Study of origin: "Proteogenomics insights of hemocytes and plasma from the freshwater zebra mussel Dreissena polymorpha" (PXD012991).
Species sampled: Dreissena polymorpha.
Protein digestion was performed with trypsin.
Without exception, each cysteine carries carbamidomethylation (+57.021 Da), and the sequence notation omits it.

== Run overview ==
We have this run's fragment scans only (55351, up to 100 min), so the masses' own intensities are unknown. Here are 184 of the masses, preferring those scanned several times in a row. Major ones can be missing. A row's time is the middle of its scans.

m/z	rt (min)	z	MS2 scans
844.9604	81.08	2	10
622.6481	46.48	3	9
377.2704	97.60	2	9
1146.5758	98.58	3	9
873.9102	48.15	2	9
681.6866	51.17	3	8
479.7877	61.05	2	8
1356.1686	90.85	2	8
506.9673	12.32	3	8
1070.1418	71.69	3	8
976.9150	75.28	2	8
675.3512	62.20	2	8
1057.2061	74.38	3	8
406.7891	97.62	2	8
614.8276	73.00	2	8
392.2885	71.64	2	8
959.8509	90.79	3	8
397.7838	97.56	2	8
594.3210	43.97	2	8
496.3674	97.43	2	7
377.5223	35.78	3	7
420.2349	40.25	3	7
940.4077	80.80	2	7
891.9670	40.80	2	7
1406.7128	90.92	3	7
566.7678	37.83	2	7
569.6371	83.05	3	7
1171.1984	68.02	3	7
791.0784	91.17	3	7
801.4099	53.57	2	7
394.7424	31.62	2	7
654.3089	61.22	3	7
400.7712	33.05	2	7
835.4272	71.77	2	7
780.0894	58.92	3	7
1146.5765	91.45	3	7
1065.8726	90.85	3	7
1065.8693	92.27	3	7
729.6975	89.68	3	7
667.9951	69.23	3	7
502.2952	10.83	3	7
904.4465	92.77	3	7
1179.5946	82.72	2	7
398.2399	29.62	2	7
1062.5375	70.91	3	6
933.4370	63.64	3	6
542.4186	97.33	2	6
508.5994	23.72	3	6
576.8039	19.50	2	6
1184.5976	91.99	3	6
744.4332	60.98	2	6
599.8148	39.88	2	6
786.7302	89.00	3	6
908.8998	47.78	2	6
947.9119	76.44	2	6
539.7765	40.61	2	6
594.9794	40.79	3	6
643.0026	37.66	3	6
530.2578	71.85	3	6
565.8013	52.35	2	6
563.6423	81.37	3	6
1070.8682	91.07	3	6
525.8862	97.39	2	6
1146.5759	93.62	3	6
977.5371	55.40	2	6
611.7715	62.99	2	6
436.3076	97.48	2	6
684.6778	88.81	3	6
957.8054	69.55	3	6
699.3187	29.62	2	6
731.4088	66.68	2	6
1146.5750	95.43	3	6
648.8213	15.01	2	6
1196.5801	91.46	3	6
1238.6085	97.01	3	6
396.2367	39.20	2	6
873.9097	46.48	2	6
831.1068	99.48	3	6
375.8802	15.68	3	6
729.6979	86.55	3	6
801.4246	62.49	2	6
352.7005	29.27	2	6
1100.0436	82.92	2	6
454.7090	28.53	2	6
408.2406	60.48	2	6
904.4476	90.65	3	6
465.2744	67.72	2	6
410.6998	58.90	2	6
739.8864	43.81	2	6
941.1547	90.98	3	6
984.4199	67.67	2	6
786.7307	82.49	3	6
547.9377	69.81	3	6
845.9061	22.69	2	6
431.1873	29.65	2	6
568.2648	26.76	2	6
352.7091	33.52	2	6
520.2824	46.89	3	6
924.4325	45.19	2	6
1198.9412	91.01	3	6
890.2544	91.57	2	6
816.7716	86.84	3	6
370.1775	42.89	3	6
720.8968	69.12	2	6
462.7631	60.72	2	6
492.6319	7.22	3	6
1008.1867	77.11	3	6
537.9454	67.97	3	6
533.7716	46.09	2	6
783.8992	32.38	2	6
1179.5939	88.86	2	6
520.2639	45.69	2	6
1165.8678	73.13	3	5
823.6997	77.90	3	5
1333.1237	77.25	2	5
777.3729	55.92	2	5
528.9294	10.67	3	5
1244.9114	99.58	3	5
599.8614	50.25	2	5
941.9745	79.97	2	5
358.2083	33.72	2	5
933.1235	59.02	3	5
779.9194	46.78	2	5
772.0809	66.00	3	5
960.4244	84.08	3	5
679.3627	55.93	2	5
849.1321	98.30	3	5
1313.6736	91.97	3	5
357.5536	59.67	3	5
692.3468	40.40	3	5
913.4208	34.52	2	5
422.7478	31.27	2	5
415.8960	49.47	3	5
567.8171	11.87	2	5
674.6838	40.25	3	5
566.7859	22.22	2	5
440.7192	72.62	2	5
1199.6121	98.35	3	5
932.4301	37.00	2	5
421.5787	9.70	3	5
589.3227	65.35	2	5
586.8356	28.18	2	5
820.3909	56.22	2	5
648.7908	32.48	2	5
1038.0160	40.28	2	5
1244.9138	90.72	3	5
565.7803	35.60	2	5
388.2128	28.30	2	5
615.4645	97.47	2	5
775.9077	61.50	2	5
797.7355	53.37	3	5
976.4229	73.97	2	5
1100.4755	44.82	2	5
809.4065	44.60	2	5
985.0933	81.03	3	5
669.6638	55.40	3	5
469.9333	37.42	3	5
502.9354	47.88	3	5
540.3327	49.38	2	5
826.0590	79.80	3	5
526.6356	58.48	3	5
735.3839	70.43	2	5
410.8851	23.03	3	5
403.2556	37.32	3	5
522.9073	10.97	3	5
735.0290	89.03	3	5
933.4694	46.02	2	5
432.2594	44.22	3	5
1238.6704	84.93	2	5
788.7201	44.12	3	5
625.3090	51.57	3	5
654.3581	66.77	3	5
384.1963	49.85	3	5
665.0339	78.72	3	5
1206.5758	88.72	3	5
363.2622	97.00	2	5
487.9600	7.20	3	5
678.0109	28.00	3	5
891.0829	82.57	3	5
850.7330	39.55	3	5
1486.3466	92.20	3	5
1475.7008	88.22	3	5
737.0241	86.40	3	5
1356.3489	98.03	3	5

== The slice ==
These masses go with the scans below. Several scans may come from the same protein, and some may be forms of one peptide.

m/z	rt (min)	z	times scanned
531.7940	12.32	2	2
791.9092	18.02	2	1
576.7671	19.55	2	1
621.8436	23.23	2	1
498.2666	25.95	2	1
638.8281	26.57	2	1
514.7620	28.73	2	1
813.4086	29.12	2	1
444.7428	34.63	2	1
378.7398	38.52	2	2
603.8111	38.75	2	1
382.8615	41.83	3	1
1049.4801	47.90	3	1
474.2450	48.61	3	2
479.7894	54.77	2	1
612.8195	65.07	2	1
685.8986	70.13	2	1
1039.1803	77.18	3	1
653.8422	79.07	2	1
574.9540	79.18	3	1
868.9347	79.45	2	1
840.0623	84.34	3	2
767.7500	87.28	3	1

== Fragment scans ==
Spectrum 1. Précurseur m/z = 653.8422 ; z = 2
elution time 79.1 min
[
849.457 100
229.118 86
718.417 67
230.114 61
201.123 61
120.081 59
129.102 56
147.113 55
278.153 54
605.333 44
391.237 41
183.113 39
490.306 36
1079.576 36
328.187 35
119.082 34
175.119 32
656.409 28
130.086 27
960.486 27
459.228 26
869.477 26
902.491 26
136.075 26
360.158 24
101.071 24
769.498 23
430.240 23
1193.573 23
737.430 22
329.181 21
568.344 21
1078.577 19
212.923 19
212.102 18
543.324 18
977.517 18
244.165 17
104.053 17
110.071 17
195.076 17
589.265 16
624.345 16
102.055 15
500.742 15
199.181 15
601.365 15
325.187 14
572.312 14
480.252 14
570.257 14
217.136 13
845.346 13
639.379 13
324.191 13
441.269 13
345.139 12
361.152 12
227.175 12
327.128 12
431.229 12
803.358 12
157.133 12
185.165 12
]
Ion assignments: y1 = 147.113 | y2 = 278.153 | y3 = 391.237 | y4 = 490.306 | y5 = 605.333 | y6 = 718.417 | y7 = 849.457 | y8 = 977.517 | b2 = 229.118 | b5 = 589.265 | y1-H2O = 129.102 | y1-NH3 = 130.086 | y8-NH3 = 960.486 | y8-H2O++ = 480.252 | a2 = 201.123 | internal TQ-H2O = 212.102 | internal TQ = 230.114 | internal DTQ-H2O = 327.128 | internal LDV = 328.187 | internal DTQ = 345.139 | internal MLD = 360.158 | internal TQM = 361.152 | internal LDVL = 441.269 | internal MLDV = 459.228 | imm Q = 101.071 | imm M = 104.053
Assignment: LDTQMLDVLMK
Match confidence: 0.99
Source protein: Actin-related protein 2/3 complex subunit 5 (DPMN_111795, A0A9D4KEX7)

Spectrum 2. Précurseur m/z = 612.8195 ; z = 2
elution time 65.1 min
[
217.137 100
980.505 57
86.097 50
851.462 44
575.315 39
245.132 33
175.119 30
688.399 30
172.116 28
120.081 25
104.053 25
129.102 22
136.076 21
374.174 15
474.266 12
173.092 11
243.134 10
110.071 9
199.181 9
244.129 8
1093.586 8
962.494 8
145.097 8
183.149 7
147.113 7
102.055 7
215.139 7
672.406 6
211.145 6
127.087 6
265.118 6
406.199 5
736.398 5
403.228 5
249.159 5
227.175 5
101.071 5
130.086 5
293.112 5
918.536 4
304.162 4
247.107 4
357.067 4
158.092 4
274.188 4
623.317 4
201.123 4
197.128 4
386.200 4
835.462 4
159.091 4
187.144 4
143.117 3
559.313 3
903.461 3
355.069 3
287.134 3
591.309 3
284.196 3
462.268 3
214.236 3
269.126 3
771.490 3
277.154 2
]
Ion assignments: y1 = 175.119 | y2 = 304.162 | y3 = 403.228 | y4 = 474.266 | y5 = 575.315 | y6 = 688.399 | y7 = 851.462 | y8 = 980.505 | y9 = 1093.586 | b2 = 245.132 | b3 = 374.174 | y1-NH3 = 158.092 | y2-NH3 = 287.134 | y3-NH3 = 386.200 | y8-H2O = 962.494 | b8-H2O = 903.461 | a2 = 217.137 | internal TA-CO = 145.097 | internal TA = 173.092 | internal LT-CO = 187.144 | internal LT-H2O = 197.128 | internal LT = 215.139 | internal LE = 243.134 | internal YL-CO = 249.159 | internal EY-CO = 265.118 | internal YL = 277.154 | internal EY = 293.112 | internal LEY = 406.199 | imm L/I = 86.097 | imm E = 102.055 | imm M = 104.053 | imm Y = 136.076
Assignment: MLEYLTAVER
Match confidence: 0.99
Source protein: TROVE domain-containing protein (DPMN_110371, A0A9D4KCI8)

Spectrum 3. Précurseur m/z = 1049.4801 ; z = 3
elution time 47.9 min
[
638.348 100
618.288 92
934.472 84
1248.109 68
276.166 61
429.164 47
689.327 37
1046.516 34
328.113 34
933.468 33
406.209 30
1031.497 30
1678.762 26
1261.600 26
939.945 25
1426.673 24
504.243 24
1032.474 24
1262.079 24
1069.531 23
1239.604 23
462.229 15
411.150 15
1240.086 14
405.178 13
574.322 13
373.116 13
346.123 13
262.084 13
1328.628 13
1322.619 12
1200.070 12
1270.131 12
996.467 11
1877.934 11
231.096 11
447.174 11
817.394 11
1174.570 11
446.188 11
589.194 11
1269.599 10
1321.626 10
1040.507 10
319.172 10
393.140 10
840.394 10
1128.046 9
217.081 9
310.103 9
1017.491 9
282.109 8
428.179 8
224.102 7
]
Ion assignments: no ion series assigned
Assignment: no confident match

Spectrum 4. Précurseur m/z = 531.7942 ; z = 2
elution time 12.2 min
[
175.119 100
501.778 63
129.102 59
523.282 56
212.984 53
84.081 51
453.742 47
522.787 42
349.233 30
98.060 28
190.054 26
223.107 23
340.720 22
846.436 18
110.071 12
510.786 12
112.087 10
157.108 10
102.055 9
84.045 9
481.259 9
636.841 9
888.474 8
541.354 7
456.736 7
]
Ion assignments: no ion series assigned
Assignment: unknown

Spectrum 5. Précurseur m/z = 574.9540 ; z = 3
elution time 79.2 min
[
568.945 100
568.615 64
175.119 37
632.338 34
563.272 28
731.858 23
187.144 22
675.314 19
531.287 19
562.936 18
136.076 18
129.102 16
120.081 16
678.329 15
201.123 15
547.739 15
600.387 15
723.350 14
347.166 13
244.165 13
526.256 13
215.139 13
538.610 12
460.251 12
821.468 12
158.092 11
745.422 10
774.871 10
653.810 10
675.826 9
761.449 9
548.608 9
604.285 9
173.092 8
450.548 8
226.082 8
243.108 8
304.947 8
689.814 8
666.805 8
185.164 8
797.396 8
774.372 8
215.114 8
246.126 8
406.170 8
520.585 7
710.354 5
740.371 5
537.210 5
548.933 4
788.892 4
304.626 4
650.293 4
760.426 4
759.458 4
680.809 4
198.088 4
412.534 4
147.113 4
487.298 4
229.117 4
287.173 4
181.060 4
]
Ion assignments: y1 = 175.119 | y3 = 347.166 | y4 = 460.251 | y5 = 531.287 | y6 = 632.338 | y7 = 745.422 | b3 = 406.170 | b4 = 537.210 | b5 = 650.293 | y1-NH3 = 158.092 | p-H2O+++ = 568.945 | imm Y = 136.076
Assignment: YNQMIQEAITALGDR
Match confidence: 0.99
Source protein: H15 domain-containing protein (DPMN_015106, A0A9D4S571)

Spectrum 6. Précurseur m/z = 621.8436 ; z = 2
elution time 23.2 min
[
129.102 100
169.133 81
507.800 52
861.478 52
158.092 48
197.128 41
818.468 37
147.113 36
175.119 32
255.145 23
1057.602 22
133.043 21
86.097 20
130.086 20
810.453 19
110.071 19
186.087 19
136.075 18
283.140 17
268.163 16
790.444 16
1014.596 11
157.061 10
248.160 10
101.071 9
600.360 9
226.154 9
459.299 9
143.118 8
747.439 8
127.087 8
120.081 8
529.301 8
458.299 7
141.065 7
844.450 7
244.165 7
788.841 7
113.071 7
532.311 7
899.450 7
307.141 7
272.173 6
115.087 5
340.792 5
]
Ion assignments: y1 = 147.113 | y5 = 532.311 | y7 = 790.444 | y8 = 861.478 | y10 = 1057.602 | y10++ = 529.301 | b2 = 186.087 | b3 = 283.140 | y1-H2O = 129.102 | y1-NH3 = 130.086 | y8-NH3 = 844.450 | a2 = 158.092 | a3 = 255.145 | internal APV = 268.163 | imm Q = 101.071
Assignment: NAPVASK[Carbamyl]SQAVK
Match confidence: 0.85
Source protein: Actin-related protein 2/3 complex subunit 5 (DPMN_111795, A0A9D4KEX7)

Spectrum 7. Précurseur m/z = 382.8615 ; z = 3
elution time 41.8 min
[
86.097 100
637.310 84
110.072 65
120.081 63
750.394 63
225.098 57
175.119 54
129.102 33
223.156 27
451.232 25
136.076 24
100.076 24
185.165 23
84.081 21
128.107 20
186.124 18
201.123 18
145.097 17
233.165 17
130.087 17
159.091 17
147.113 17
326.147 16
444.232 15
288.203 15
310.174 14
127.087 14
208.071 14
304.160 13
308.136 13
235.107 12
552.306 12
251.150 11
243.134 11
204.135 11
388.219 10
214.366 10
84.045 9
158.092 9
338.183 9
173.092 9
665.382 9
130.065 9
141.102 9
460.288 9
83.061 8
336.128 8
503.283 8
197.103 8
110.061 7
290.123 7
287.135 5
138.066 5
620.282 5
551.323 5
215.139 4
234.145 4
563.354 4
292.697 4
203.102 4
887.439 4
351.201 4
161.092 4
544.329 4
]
Ion assignments: y1 = 175.119 | y2 = 304.160 | y3 = 451.232 | y4 = 637.310 | y5 = 750.394 | y6++ = 444.232 | b2 = 173.092 | y1-NH3 = 158.092 | y2-NH3 = 287.135 | y4-NH3 = 620.282 | a2 = 145.097 | internal SH-CO = 197.103 | internal HI-CO = 223.156 | internal SH = 225.098 | internal HI = 251.150 | internal TSH-H2O = 308.136 | internal TSH = 326.147 | internal SHI = 338.183 | imm E-H2O = 84.045 | imm L/I = 86.097 | imm H = 110.072 | imm F = 120.081 | imm W = 159.091
Assignment: ATSHIWFER
Match confidence: 0.99
Source protein: Phospholipid/glycerol acyltransferase domain-containing protein (DPMN_098181, A0A9D4LEP3)

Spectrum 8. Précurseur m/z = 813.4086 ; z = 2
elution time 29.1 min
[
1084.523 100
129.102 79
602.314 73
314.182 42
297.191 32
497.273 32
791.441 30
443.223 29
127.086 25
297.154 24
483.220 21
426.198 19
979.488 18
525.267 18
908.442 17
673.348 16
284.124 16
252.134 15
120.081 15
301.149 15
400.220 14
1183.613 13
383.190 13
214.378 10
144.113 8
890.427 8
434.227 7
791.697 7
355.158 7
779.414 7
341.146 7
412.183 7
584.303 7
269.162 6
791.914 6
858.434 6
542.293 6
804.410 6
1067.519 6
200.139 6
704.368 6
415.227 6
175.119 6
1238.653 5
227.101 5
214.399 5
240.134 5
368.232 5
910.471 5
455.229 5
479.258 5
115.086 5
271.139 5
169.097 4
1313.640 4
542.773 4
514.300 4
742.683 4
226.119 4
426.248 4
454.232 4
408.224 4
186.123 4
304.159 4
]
Ion assignments: y4 = 434.227 | y6 = 602.314 | y7 = 673.348 | y9 = 858.434 | y11 = 1084.523 | y11++ = 542.773 | y12 = 1183.613 | b3 = 314.182 | b4 = 443.223 | b5 = 542.293 | y6-H2O = 584.303 | y11-NH3 = 1067.519 | b3-NH3 = 297.154 | b4-NH3 = 426.198 | b5-NH3 = 525.267 | a2 = 115.086 | a4 = 415.227 | a5 = 514.300 | p-H2O++ = 804.410 | internal AP = 169.097 | internal AK = 200.139 | internal PE = 227.101 | internal AAP = 240.134 | internal PAK = 297.191 | internal K[Carbamyl]E = 301.149 | internal PEN = 341.146 | internal APAK = 368.232 | internal K[Carbamyl]EV = 400.220 | internal PENA = 412.183 | internal PENAA = 483.220 | internal K[Carbamyl]EVP = 497.273
Assignment: AAK[Carbamyl]EVPENAAPAKEAS
Match confidence: 0.40
Source protein: H15 domain-containing protein (DPMN_015106, A0A9D4S571), if the peptide is right

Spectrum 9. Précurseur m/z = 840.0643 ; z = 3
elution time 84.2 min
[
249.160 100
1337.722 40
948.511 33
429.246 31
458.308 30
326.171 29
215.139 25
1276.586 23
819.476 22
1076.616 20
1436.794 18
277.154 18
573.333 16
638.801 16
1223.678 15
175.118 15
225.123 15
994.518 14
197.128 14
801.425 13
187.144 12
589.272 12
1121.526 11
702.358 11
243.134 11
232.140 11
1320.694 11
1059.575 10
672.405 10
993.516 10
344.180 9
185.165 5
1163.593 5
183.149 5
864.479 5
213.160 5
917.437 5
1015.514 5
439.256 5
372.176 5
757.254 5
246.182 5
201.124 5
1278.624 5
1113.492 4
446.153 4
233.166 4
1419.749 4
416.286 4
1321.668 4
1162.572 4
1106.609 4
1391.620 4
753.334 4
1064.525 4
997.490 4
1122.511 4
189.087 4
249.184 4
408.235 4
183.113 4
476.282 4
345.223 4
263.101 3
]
Ion assignments: y1 = 175.118 | y2 = 232.140 | y3 = 345.223 | y4 = 458.308 | y5 = 573.333 | y6 = 672.405 | y7 = 819.476 | y8 = 948.511 | y9 = 1076.616 | y10 = 1223.678 | y11 = 1337.722 | y12 = 1436.794 | y19++ = 1121.526 | b2 = 277.154 | y9-NH3 = 1059.575 | y11-NH3 = 1320.694 | y12-NH3 = 1419.749 | a2 = 249.160 | internal DTND = 446.153
Assignment: YIDTNDDNMVNFKEFVDLLGR
Match confidence: 0.90
Source protein: TBC1 domain family member 9 (DPMN_053640, A0A9D4CMH3)

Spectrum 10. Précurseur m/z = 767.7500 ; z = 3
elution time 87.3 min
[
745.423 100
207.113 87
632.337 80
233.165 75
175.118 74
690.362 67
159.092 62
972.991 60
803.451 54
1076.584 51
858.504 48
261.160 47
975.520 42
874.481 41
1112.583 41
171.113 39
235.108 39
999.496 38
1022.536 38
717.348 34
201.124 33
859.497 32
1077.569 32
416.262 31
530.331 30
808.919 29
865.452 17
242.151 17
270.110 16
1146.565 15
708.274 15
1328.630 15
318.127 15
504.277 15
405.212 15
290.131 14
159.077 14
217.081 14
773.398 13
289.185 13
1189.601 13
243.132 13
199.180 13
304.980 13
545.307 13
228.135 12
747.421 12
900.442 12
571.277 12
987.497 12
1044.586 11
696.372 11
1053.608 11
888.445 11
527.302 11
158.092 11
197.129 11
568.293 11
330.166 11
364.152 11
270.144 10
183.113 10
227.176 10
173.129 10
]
Ion assignments: y1 = 175.118 | y3 = 405.212 | y4 = 504.277 | y5 = 690.362 | y6 = 803.451 | y7 = 874.481 | y8 = 975.520 | y9 = 1076.584 | b2 = 318.127 | b7 = 900.442 | b8 = 999.496 | b9 = 1112.583 | y1-NH3 = 158.092 | a2 = 290.131 | internal VTE = 330.166 | imm W = 159.092
Assignment: MWVKPEEVLLTTALWVTER
Match confidence: 0.99
Source protein: TBC1 domain family member 9 (DPMN_053640, A0A9D4CMH3)

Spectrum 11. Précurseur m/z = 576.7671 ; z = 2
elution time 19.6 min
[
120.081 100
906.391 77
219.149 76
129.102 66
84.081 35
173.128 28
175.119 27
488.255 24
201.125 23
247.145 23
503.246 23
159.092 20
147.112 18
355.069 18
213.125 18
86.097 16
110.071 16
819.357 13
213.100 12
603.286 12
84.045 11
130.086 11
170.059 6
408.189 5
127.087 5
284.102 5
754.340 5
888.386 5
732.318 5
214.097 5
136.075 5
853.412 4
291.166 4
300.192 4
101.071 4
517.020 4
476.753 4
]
Ion assignments: y1 = 175.119 | y4 = 488.255 | y5 = 603.286 | y6 = 732.318 | y7 = 819.357 | y8 = 906.391 | b2 = 247.145 | y8-H2O = 888.386 | a2 = 219.149 | imm E-H2O = 84.045 | imm Q = 101.071 | imm F = 120.081
Assignment: FVSSEDANQR
Match confidence: 0.99
Source protein: Receptor ligand binding region domain-containing protein (DPMN_157710, A0A9D4ILA7)
Likely co-fragmented peptide: SIVVHNPDGSK (2+, m/z 576.80): y1 = 147.112 | b2 = 201.125 | y3 = 291.166 | b3 = 300.192 | y5 = 503.246 | y8 = 853.412

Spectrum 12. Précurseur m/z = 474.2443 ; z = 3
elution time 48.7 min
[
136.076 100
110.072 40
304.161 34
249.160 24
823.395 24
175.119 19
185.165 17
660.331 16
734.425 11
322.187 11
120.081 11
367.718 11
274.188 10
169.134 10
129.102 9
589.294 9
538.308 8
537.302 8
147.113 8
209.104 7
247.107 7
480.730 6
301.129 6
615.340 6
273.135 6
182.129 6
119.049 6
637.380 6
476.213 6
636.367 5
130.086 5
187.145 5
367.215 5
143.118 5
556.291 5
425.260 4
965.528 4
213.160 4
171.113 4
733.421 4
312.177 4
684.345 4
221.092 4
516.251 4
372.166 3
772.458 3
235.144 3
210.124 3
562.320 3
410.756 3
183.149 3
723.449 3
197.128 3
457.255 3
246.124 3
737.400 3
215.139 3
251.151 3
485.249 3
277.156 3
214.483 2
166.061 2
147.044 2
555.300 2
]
Ion assignments: y1 = 175.119 | y2 = 304.161 | y4 = 476.213 | y5 = 589.294 | y6 = 660.331 | y7 = 823.395 | y8++ = 480.730 | y9++ = 516.251 | b2 = 277.156 | a2 = 249.160 | internal IG-CO = 143.118 | internal IG = 171.113 | internal AH = 209.104 | internal HY-CO = 273.135 | internal HY = 301.129 | internal LAH = 322.187 | internal AHY = 372.166 | internal LAHY = 485.249 | imm H = 110.072 | imm Y = 136.076
Assignment: YILAHYAIGDER
Match confidence: 0.99
Source protein: H15 domain-containing protein (DPMN_015106, A0A9D4S571)

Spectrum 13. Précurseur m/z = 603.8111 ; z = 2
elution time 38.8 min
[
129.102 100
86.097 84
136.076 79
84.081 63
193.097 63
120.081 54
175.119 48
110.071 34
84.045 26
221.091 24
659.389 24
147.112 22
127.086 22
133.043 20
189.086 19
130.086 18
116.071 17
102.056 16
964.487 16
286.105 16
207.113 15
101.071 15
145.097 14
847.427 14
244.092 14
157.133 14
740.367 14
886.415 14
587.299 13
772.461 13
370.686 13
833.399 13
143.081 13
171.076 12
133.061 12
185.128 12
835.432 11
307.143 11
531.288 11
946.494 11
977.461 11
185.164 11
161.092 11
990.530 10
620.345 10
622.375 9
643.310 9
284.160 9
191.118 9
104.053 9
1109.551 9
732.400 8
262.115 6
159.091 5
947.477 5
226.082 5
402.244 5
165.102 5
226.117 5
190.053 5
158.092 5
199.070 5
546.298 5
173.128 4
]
Ion assignments: y1 = 175.119 | y3 = 402.244 | y4 = 531.288 | y5 = 659.389 | y6 = 772.461 | y8 = 990.530 | y9++ = 546.298 | y1-NH3 = 158.092 | b2-H2O = 199.070 | b3-H2O = 286.105 | a2 = 189.086 | imm E-H2O = 84.045 | imm K-NH3 = 84.081 | imm L/I = 86.097 | imm E = 102.056 | imm M = 104.053
Assignment: DTSMIKELNR
Match confidence: 0.99
Source protein: Translocon Sec61/SecY plug domain-containing protein (DPMN_023268, A0A9D4RBL5)

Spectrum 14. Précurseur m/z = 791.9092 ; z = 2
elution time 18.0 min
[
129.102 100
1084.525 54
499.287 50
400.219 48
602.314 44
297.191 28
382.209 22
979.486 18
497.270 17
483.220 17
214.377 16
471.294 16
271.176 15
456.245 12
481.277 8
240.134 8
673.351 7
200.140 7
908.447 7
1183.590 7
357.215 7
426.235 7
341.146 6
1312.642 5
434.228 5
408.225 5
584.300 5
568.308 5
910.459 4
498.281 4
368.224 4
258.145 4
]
Ion assignments: y4 = 434.228 | y6 = 602.314 | y7 = 673.351 | y11 = 1084.525 | y12 = 1183.590 | y13 = 1312.642 | b3 = 271.176 | b4 = 400.219 | b5 = 499.287 | b9 = 910.459 | y6-H2O = 584.300 | b4-H2O = 382.209 | b5-H2O = 481.277 | a5 = 471.294 | internal AK = 200.140 | internal AAP = 240.134 | internal KE = 258.145 | internal PAK = 297.191 | internal PEN = 341.146 | internal KEV = 357.215 | internal PAKE = 426.235 | internal PENAA = 483.220 | internal PAKEA = 497.270
Assignment: AAKEVPENAAPAKEAS
Match confidence: 0.90
Source protein: H15 domain-containing protein (DPMN_015106, A0A9D4S571)

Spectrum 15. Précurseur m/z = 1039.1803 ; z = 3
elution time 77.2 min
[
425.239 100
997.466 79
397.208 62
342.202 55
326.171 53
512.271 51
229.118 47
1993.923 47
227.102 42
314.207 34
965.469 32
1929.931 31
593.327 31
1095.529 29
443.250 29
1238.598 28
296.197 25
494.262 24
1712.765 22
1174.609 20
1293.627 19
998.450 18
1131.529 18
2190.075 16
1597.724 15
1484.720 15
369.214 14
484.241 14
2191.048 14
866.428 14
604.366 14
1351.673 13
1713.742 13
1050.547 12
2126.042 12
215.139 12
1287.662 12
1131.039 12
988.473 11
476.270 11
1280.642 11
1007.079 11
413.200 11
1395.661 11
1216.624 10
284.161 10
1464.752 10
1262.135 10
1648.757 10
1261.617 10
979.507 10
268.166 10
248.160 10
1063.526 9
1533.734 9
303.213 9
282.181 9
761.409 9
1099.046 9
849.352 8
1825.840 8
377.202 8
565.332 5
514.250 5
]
Ion assignments: y2 = 248.160 | y3 = 377.202 | y4 = 476.270 | y5 = 604.366 | y7 = 866.428 | y8 = 979.507 | y9 = 1050.547 | y11 = 1280.642 | y12 = 1395.661 | y14 = 1597.724 | y15 = 1712.765 | y16 = 1825.840 | y18 = 1993.923 | y18++ = 997.466 | y20++ = 1095.529 | y21++ = 1131.039 | y24++ = 1293.627 | b2 = 229.118 | b3 = 342.202 | b4 = 443.250 | y14-CH4SO = 1533.734 | y15-CH4SO = 1648.757 | y18-CH4SO = 1929.931 | y18-CH4SO++ = 965.469 | y20-CH4SO = 2126.042 | y20-CH4SO++ = 1063.526 | y21-CH4SO++ = 1099.046 | b4-H2O = 425.239 | b5-H2O = 512.271 | a3 = 314.207 | internal IT = 215.139 | internal PE = 227.102 | internal VAP = 268.166 | internal PAI = 282.181 | internal PEV = 326.171 | internal PEVA = 397.208 | internal SPEV = 413.200 | internal PAIDS = 484.241 | internal PEVAP = 494.262 | internal PEVAPV = 593.327
Assignment: [Acetyl]-SVITSPEVAPVPAIDSDDTEAIM[Oxidation]DKVETK
Match confidence: 0.99
Source protein: H15 domain-containing protein (DPMN_015106, A0A9D4S571)

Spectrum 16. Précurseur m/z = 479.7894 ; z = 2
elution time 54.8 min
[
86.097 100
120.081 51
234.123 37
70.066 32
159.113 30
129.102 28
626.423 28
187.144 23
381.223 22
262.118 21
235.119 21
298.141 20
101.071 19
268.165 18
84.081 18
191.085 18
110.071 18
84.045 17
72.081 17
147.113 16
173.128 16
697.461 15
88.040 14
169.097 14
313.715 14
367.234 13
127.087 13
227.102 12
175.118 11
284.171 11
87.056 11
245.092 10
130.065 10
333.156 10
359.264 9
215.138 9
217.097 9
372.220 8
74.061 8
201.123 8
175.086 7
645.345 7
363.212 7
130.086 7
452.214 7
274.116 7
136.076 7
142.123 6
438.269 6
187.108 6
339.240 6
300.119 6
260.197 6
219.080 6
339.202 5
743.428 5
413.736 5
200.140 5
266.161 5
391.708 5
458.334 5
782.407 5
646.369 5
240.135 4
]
Ion assignments: y1 = 147.113 | y2 = 260.197 | y3 = 359.264 | y4 = 458.334 | y6 = 626.423 | y6++ = 313.715 | y7 = 697.461 | b2 = 262.118 | b3 = 333.156 | y1-H2O = 129.102 | y1-NH3 = 130.086 | b2-NH3 = 245.092 | a1 = 87.056 | a2 = 234.123 | internal AP = 169.097 | internal APA = 240.135 | internal PAV = 268.165 | internal APAV = 339.202 | internal PAVV = 367.234 | imm P = 70.066 | imm V = 72.081 | imm K-NH3 = 84.081 | imm L/I = 86.097 | imm F = 120.081
Assignment: NFAPAVVLK
Match confidence: 0.99
Source protein: Uncharacterized protein (DPMN_188583, A0A9D4DSP6)

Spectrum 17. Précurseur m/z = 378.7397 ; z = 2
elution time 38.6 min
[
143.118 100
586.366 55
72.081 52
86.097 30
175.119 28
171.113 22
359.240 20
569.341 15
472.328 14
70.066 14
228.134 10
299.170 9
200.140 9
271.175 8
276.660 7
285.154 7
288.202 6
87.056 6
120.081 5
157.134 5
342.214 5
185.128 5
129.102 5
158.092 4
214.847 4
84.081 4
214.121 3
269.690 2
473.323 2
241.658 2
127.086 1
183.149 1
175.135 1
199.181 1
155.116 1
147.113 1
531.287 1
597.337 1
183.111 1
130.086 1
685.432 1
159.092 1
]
Ion assignments: y1 = 175.119 | y2 = 288.202 | y3 = 359.240 | y4 = 472.328 | y5 = 586.366 | y6 = 685.432 | b2 = 171.113 | b3 = 285.154 | y1-NH3 = 158.092 | y2-NH3 = 271.175 | y3-NH3 = 342.214 | y5-NH3 = 569.341 | a2 = 143.118 | internal LA-CO = 157.134 | internal LA = 185.128 | internal NL-CO = 200.140 | internal NL = 228.134 | internal NLA = 299.170 | imm V = 72.081 | imm L/I = 86.097 | imm N = 87.056
Assignment: AVNLAIR
Match confidence: 0.99
Source protein: Actin-related protein 2/3 complex subunit 5 (DPMN_111795, A0A9D4KEX7)

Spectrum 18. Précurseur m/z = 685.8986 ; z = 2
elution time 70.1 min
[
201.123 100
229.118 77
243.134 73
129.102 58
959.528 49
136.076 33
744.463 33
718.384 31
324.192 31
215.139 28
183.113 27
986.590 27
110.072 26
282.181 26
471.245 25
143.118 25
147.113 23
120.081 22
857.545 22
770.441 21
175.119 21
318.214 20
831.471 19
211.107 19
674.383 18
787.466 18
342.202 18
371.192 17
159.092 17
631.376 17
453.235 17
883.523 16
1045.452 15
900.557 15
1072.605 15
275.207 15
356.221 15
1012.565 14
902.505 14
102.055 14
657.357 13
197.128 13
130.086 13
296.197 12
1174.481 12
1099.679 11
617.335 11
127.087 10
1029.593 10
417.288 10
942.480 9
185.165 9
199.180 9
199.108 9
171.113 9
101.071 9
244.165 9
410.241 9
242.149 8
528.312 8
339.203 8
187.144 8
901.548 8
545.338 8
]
Ion assignments: y1 = 147.113 | y6 = 787.466 | y7 = 900.557 | y8 = 1029.593 | b2 = 229.118 | b3 = 342.202 | b4 = 471.245 | y1-H2O = 129.102 | y1-NH3 = 130.086 | y6-NH3 = 770.441 | y7-NH3 = 883.523 | y8-NH3 = 1012.565 | b2-H2O = 211.107 | b3-H2O = 324.192 | b4-H2O = 453.235 | a2 = 201.123 | internal LLE = 356.221 | imm E = 102.055
Assignment: DLLEIEK[Carbamyl]LLNK
Match confidence: 0.85
Source protein: Uncharacterized protein (DPMN_168278, A0A9D4IZI1)

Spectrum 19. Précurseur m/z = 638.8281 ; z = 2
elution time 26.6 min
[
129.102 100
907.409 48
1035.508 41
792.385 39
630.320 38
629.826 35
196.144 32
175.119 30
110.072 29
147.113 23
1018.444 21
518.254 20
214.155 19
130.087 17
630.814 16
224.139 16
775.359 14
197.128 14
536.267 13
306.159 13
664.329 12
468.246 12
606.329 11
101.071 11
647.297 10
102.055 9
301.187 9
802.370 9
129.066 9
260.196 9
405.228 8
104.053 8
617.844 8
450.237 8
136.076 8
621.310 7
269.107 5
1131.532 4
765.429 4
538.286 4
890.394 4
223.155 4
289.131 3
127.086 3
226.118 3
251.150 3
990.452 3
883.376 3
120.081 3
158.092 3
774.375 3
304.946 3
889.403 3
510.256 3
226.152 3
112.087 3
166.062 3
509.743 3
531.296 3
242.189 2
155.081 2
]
Ion assignments: y1 = 175.119 | y2 = 306.159 | y3 = 405.228 | y4 = 536.267 | y5 = 664.329 | y6 = 792.385 | y7 = 907.409 | y8 = 1035.508 | y8++ = 518.254 | y1-NH3 = 158.092 | y2-NH3 = 289.131 | y5-NH3 = 647.297 | y6-NH3 = 775.359 | y7-H2O = 889.403 | y8-NH3++ = 509.743 | b2-H2O = 224.139 | b4-NH3 = 468.246 | a1 = 101.071 | a2 = 214.155 | p-H2O++ = 629.826 | p-NH3++ = 630.320 | imm M = 104.053 | imm R-NH3 = 112.087
Assignment: QLKDQQMVMR
Match confidence: 0.99
Source protein: Translocon Sec61/SecY plug domain-containing protein (DPMN_023268, A0A9D4RBL5)

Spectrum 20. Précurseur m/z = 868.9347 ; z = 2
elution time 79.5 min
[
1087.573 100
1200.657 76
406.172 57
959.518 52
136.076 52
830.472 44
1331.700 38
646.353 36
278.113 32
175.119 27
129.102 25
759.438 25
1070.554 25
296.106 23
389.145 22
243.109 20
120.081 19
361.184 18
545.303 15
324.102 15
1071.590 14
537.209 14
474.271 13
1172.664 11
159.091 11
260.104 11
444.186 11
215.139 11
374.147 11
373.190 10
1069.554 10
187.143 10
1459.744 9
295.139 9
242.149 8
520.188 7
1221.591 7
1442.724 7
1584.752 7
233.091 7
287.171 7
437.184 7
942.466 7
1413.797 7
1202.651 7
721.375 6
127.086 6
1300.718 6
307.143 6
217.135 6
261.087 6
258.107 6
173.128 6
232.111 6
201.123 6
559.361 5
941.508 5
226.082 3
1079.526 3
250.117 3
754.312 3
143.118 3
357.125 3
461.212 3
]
Ion assignments: no ion series assigned
Assignment: unassigned

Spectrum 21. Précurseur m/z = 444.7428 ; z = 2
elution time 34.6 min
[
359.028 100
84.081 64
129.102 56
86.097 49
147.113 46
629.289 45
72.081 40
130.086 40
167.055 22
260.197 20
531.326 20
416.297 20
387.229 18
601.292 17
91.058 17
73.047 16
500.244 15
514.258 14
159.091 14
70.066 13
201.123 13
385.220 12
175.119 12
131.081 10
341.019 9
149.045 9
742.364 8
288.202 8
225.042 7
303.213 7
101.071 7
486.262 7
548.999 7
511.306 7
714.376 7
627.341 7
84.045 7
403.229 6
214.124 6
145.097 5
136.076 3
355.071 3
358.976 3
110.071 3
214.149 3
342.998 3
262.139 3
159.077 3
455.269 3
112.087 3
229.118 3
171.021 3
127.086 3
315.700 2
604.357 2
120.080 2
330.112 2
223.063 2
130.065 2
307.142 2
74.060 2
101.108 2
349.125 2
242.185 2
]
Ion assignments: y1 = 147.113 | y2 = 260.197 | y6++ = 387.229 | b2 = 229.118 | b3 = 385.220 | b4 = 500.244 | b5 = 629.289 | y1-H2O = 129.102 | y1-NH3 = 130.086 | y2-H2O = 242.185 | a2 = 201.123 | a5 = 601.292 | internal LRDE = 514.258 | imm E-H2O = 84.045 | imm K-NH3 = 84.081 | imm L/I = 86.097 | imm K = 101.108 | imm R-NH3 = 112.087
Assignment: DLRDELK
Match confidence: 0.85

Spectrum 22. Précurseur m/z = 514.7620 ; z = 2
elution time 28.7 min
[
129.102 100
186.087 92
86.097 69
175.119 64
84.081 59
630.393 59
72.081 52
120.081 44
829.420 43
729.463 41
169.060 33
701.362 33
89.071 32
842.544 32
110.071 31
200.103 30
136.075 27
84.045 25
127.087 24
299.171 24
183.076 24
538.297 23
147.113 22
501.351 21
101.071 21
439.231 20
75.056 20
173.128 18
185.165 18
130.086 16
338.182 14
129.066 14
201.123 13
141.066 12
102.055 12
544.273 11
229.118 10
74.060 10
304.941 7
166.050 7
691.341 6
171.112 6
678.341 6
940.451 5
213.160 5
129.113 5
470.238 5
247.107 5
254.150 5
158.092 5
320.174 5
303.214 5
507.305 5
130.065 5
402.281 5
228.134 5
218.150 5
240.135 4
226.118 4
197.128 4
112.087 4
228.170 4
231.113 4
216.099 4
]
Ion assignments: y1 = 175.119 | y2 = 338.182 | y3 = 439.231 | y4 = 538.297 | y5 = 701.362 | y6 = 829.420 | b2 = 200.103 | b6 = 691.341 | y1-NH3 = 158.092 | y2-H2O = 320.174 | y7-NH3 = 940.451 | y7-H2O++ = 470.238 | b2-NH3 = 183.076 | imm V = 72.081 | imm T = 74.060 | imm Q-NH3 = 84.045 | imm Q = 101.071 | imm R-NH3 = 112.087 | imm R = 129.113 | imm Y = 136.075
Assignment: AQQYVTYR
Match confidence: 0.99
Source protein: Receptor ligand binding region domain-containing protein (DPMN_157710, A0A9D4ILA7)
Likely co-fragmented peptide: GQLVEVVKR (2+, m/z 514.32): b2 = 186.087 | b3 = 299.171 | y2 = 303.214 | y3 = 402.281 | y4 = 501.351 | y5 = 630.393 | y6 = 729.463 | y7 = 842.544

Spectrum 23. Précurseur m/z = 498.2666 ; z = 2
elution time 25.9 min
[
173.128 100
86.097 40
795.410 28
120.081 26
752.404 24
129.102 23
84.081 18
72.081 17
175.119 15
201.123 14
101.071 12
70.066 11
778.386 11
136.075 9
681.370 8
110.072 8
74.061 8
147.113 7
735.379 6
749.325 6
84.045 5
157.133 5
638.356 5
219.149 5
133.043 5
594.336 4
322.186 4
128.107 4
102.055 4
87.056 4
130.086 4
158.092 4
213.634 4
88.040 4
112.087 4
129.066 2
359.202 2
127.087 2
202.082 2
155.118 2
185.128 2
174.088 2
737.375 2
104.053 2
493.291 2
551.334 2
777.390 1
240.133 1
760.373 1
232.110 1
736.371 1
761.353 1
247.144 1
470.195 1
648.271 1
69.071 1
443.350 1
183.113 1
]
Ion assignments: y1 = 175.119 | y2 = 322.186 | y3 = 493.291 | y4 = 594.336 | y5 = 681.370 | y6 = 795.410 | b2 = 201.123 | y1-NH3 = 158.092 | y6-H2O = 777.390 | y6-NH3 = 778.386 | b2-H2O = 183.113 | a1 = 74.061 | a2 = 173.128 | internal NS-CO = 174.088 | internal NS = 202.082 | imm V = 72.081 | imm N = 87.056 | imm R-NH3 = 112.087 | imm F = 120.081
Assignment: TVNSTK[Carbamyl]FR
Match confidence: 0.90
Source protein: Actin-related protein 2/3 complex subunit 5 (DPMN_111795, A0A9D4KEX7)

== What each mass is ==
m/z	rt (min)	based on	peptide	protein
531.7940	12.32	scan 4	no label	-
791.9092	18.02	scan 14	AAKEVPENAAPAKEAS	H15 domain-containing protein (A0A9D4S571)
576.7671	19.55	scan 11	FVSSEDANQR	Receptor ligand binding region domain-containing protein (A0A9D4ILA7)
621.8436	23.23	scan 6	NAPVASK[Carbamyl]SQAVK	Actin-related protein 2/3 complex subunit 5 (A0A9D4KEX7)
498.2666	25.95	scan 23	TVNSTK[Carbamyl]FR	Actin-related protein 2/3 complex subunit 5 (A0A9D4KEX7)
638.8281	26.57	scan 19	QLKDQQMVMR	Translocon Sec61/SecY plug domain-containing protein (A0A9D4RBL5)
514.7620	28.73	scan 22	AQQYVTYR	Receptor ligand binding region domain-containing protein (A0A9D4ILA7)
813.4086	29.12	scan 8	AAK[Carbamyl]EVPENAAPAKEAS (only a guess)	H15 domain-containing protein (A0A9D4S571), if the peptide is right
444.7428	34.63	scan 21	DLRDELK	-
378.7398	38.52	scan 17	AVNLAIR	Actin-related protein 2/3 complex subunit 5 (A0A9D4KEX7)
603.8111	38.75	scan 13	DTSMIKELNR	Translocon Sec61/SecY plug domain-containing protein (A0A9D4RBL5)
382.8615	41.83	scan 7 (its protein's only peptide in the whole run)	ATSHIWFER	Phospholipid/glycerol acyltransferase domain-containing protein (A0A9D4LEP3) (rests on one peptide)
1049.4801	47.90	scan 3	no label	-
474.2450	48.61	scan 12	YILAHYAIGDER	H15 domain-containing protein (A0A9D4S571)
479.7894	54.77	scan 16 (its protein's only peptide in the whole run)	NFAPAVVLK	Uncharacterized protein (A0A9D4DSP6) (rests on one peptide)
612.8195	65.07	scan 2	MLEYLTAVER	TROVE domain-containing protein (A0A9D4KCI8)
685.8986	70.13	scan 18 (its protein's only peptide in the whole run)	DLLEIEK[Carbamyl]LLNK	Uncharacterized protein (A0A9D4IZI1) (rests on one peptide)
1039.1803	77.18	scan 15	[Acetyl]-SVITSPEVAPVPAIDSDDTEAIM[Oxidation]DKVETK	H15 domain-containing protein (A0A9D4S571)
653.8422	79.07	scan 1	LDTQMLDVLMK	Actin-related protein 2/3 complex subunit 5 (A0A9D4KEX7)
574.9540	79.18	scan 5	YNQMIQEAITALGDR	H15 domain-containing protein (A0A9D4S571)
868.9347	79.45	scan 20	no label	-
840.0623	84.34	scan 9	YIDTNDDNMVNFKEFVDLLGR	TBC1 domain family member 9 (A0A9D4CMH3)
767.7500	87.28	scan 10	MWVKPEEVLLTTALWVTER	TBC1 domain family member 9 (A0A9D4CMH3)

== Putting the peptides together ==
- Scans 1, 6, 17 and 23: 4 peptides of Actin-related protein 2/3 complex subunit 5 (DPMN_111795, A0A9D4KEX7). These scans cover residues 4-11, 47-58, 61-67 and 84-94 of its 137 residues.
- Scans 5, 12, 14 and 15: 4 peptides of H15 domain-containing protein (DPMN_015106, A0A9D4S571). These scans cover residues 2-30, 72-86, 97-108 and 276-291 of its 291 residues. Scan 8 may belong here too.
- Scans 9 and 10: 2 peptides of TBC1 domain family member 9 (DPMN_053640, A0A9D4CMH3). These scans cover residues 1-19 and 868-888 of its 1295 residues.
- Scans 11 and 22: 2 peptides of Receptor ligand binding region domain-containing protein (DPMN_157710, A0A9D4ILA7). These scans cover residues 107-114 and 247-256 of its 464 residues.
- Scans 13 and 19: 2 peptides of Translocon Sec61/SecY plug domain-containing protein (DPMN_023268, A0A9D4RBL5). These scans cover residues 393-402 and 406-415 of its 476 residues.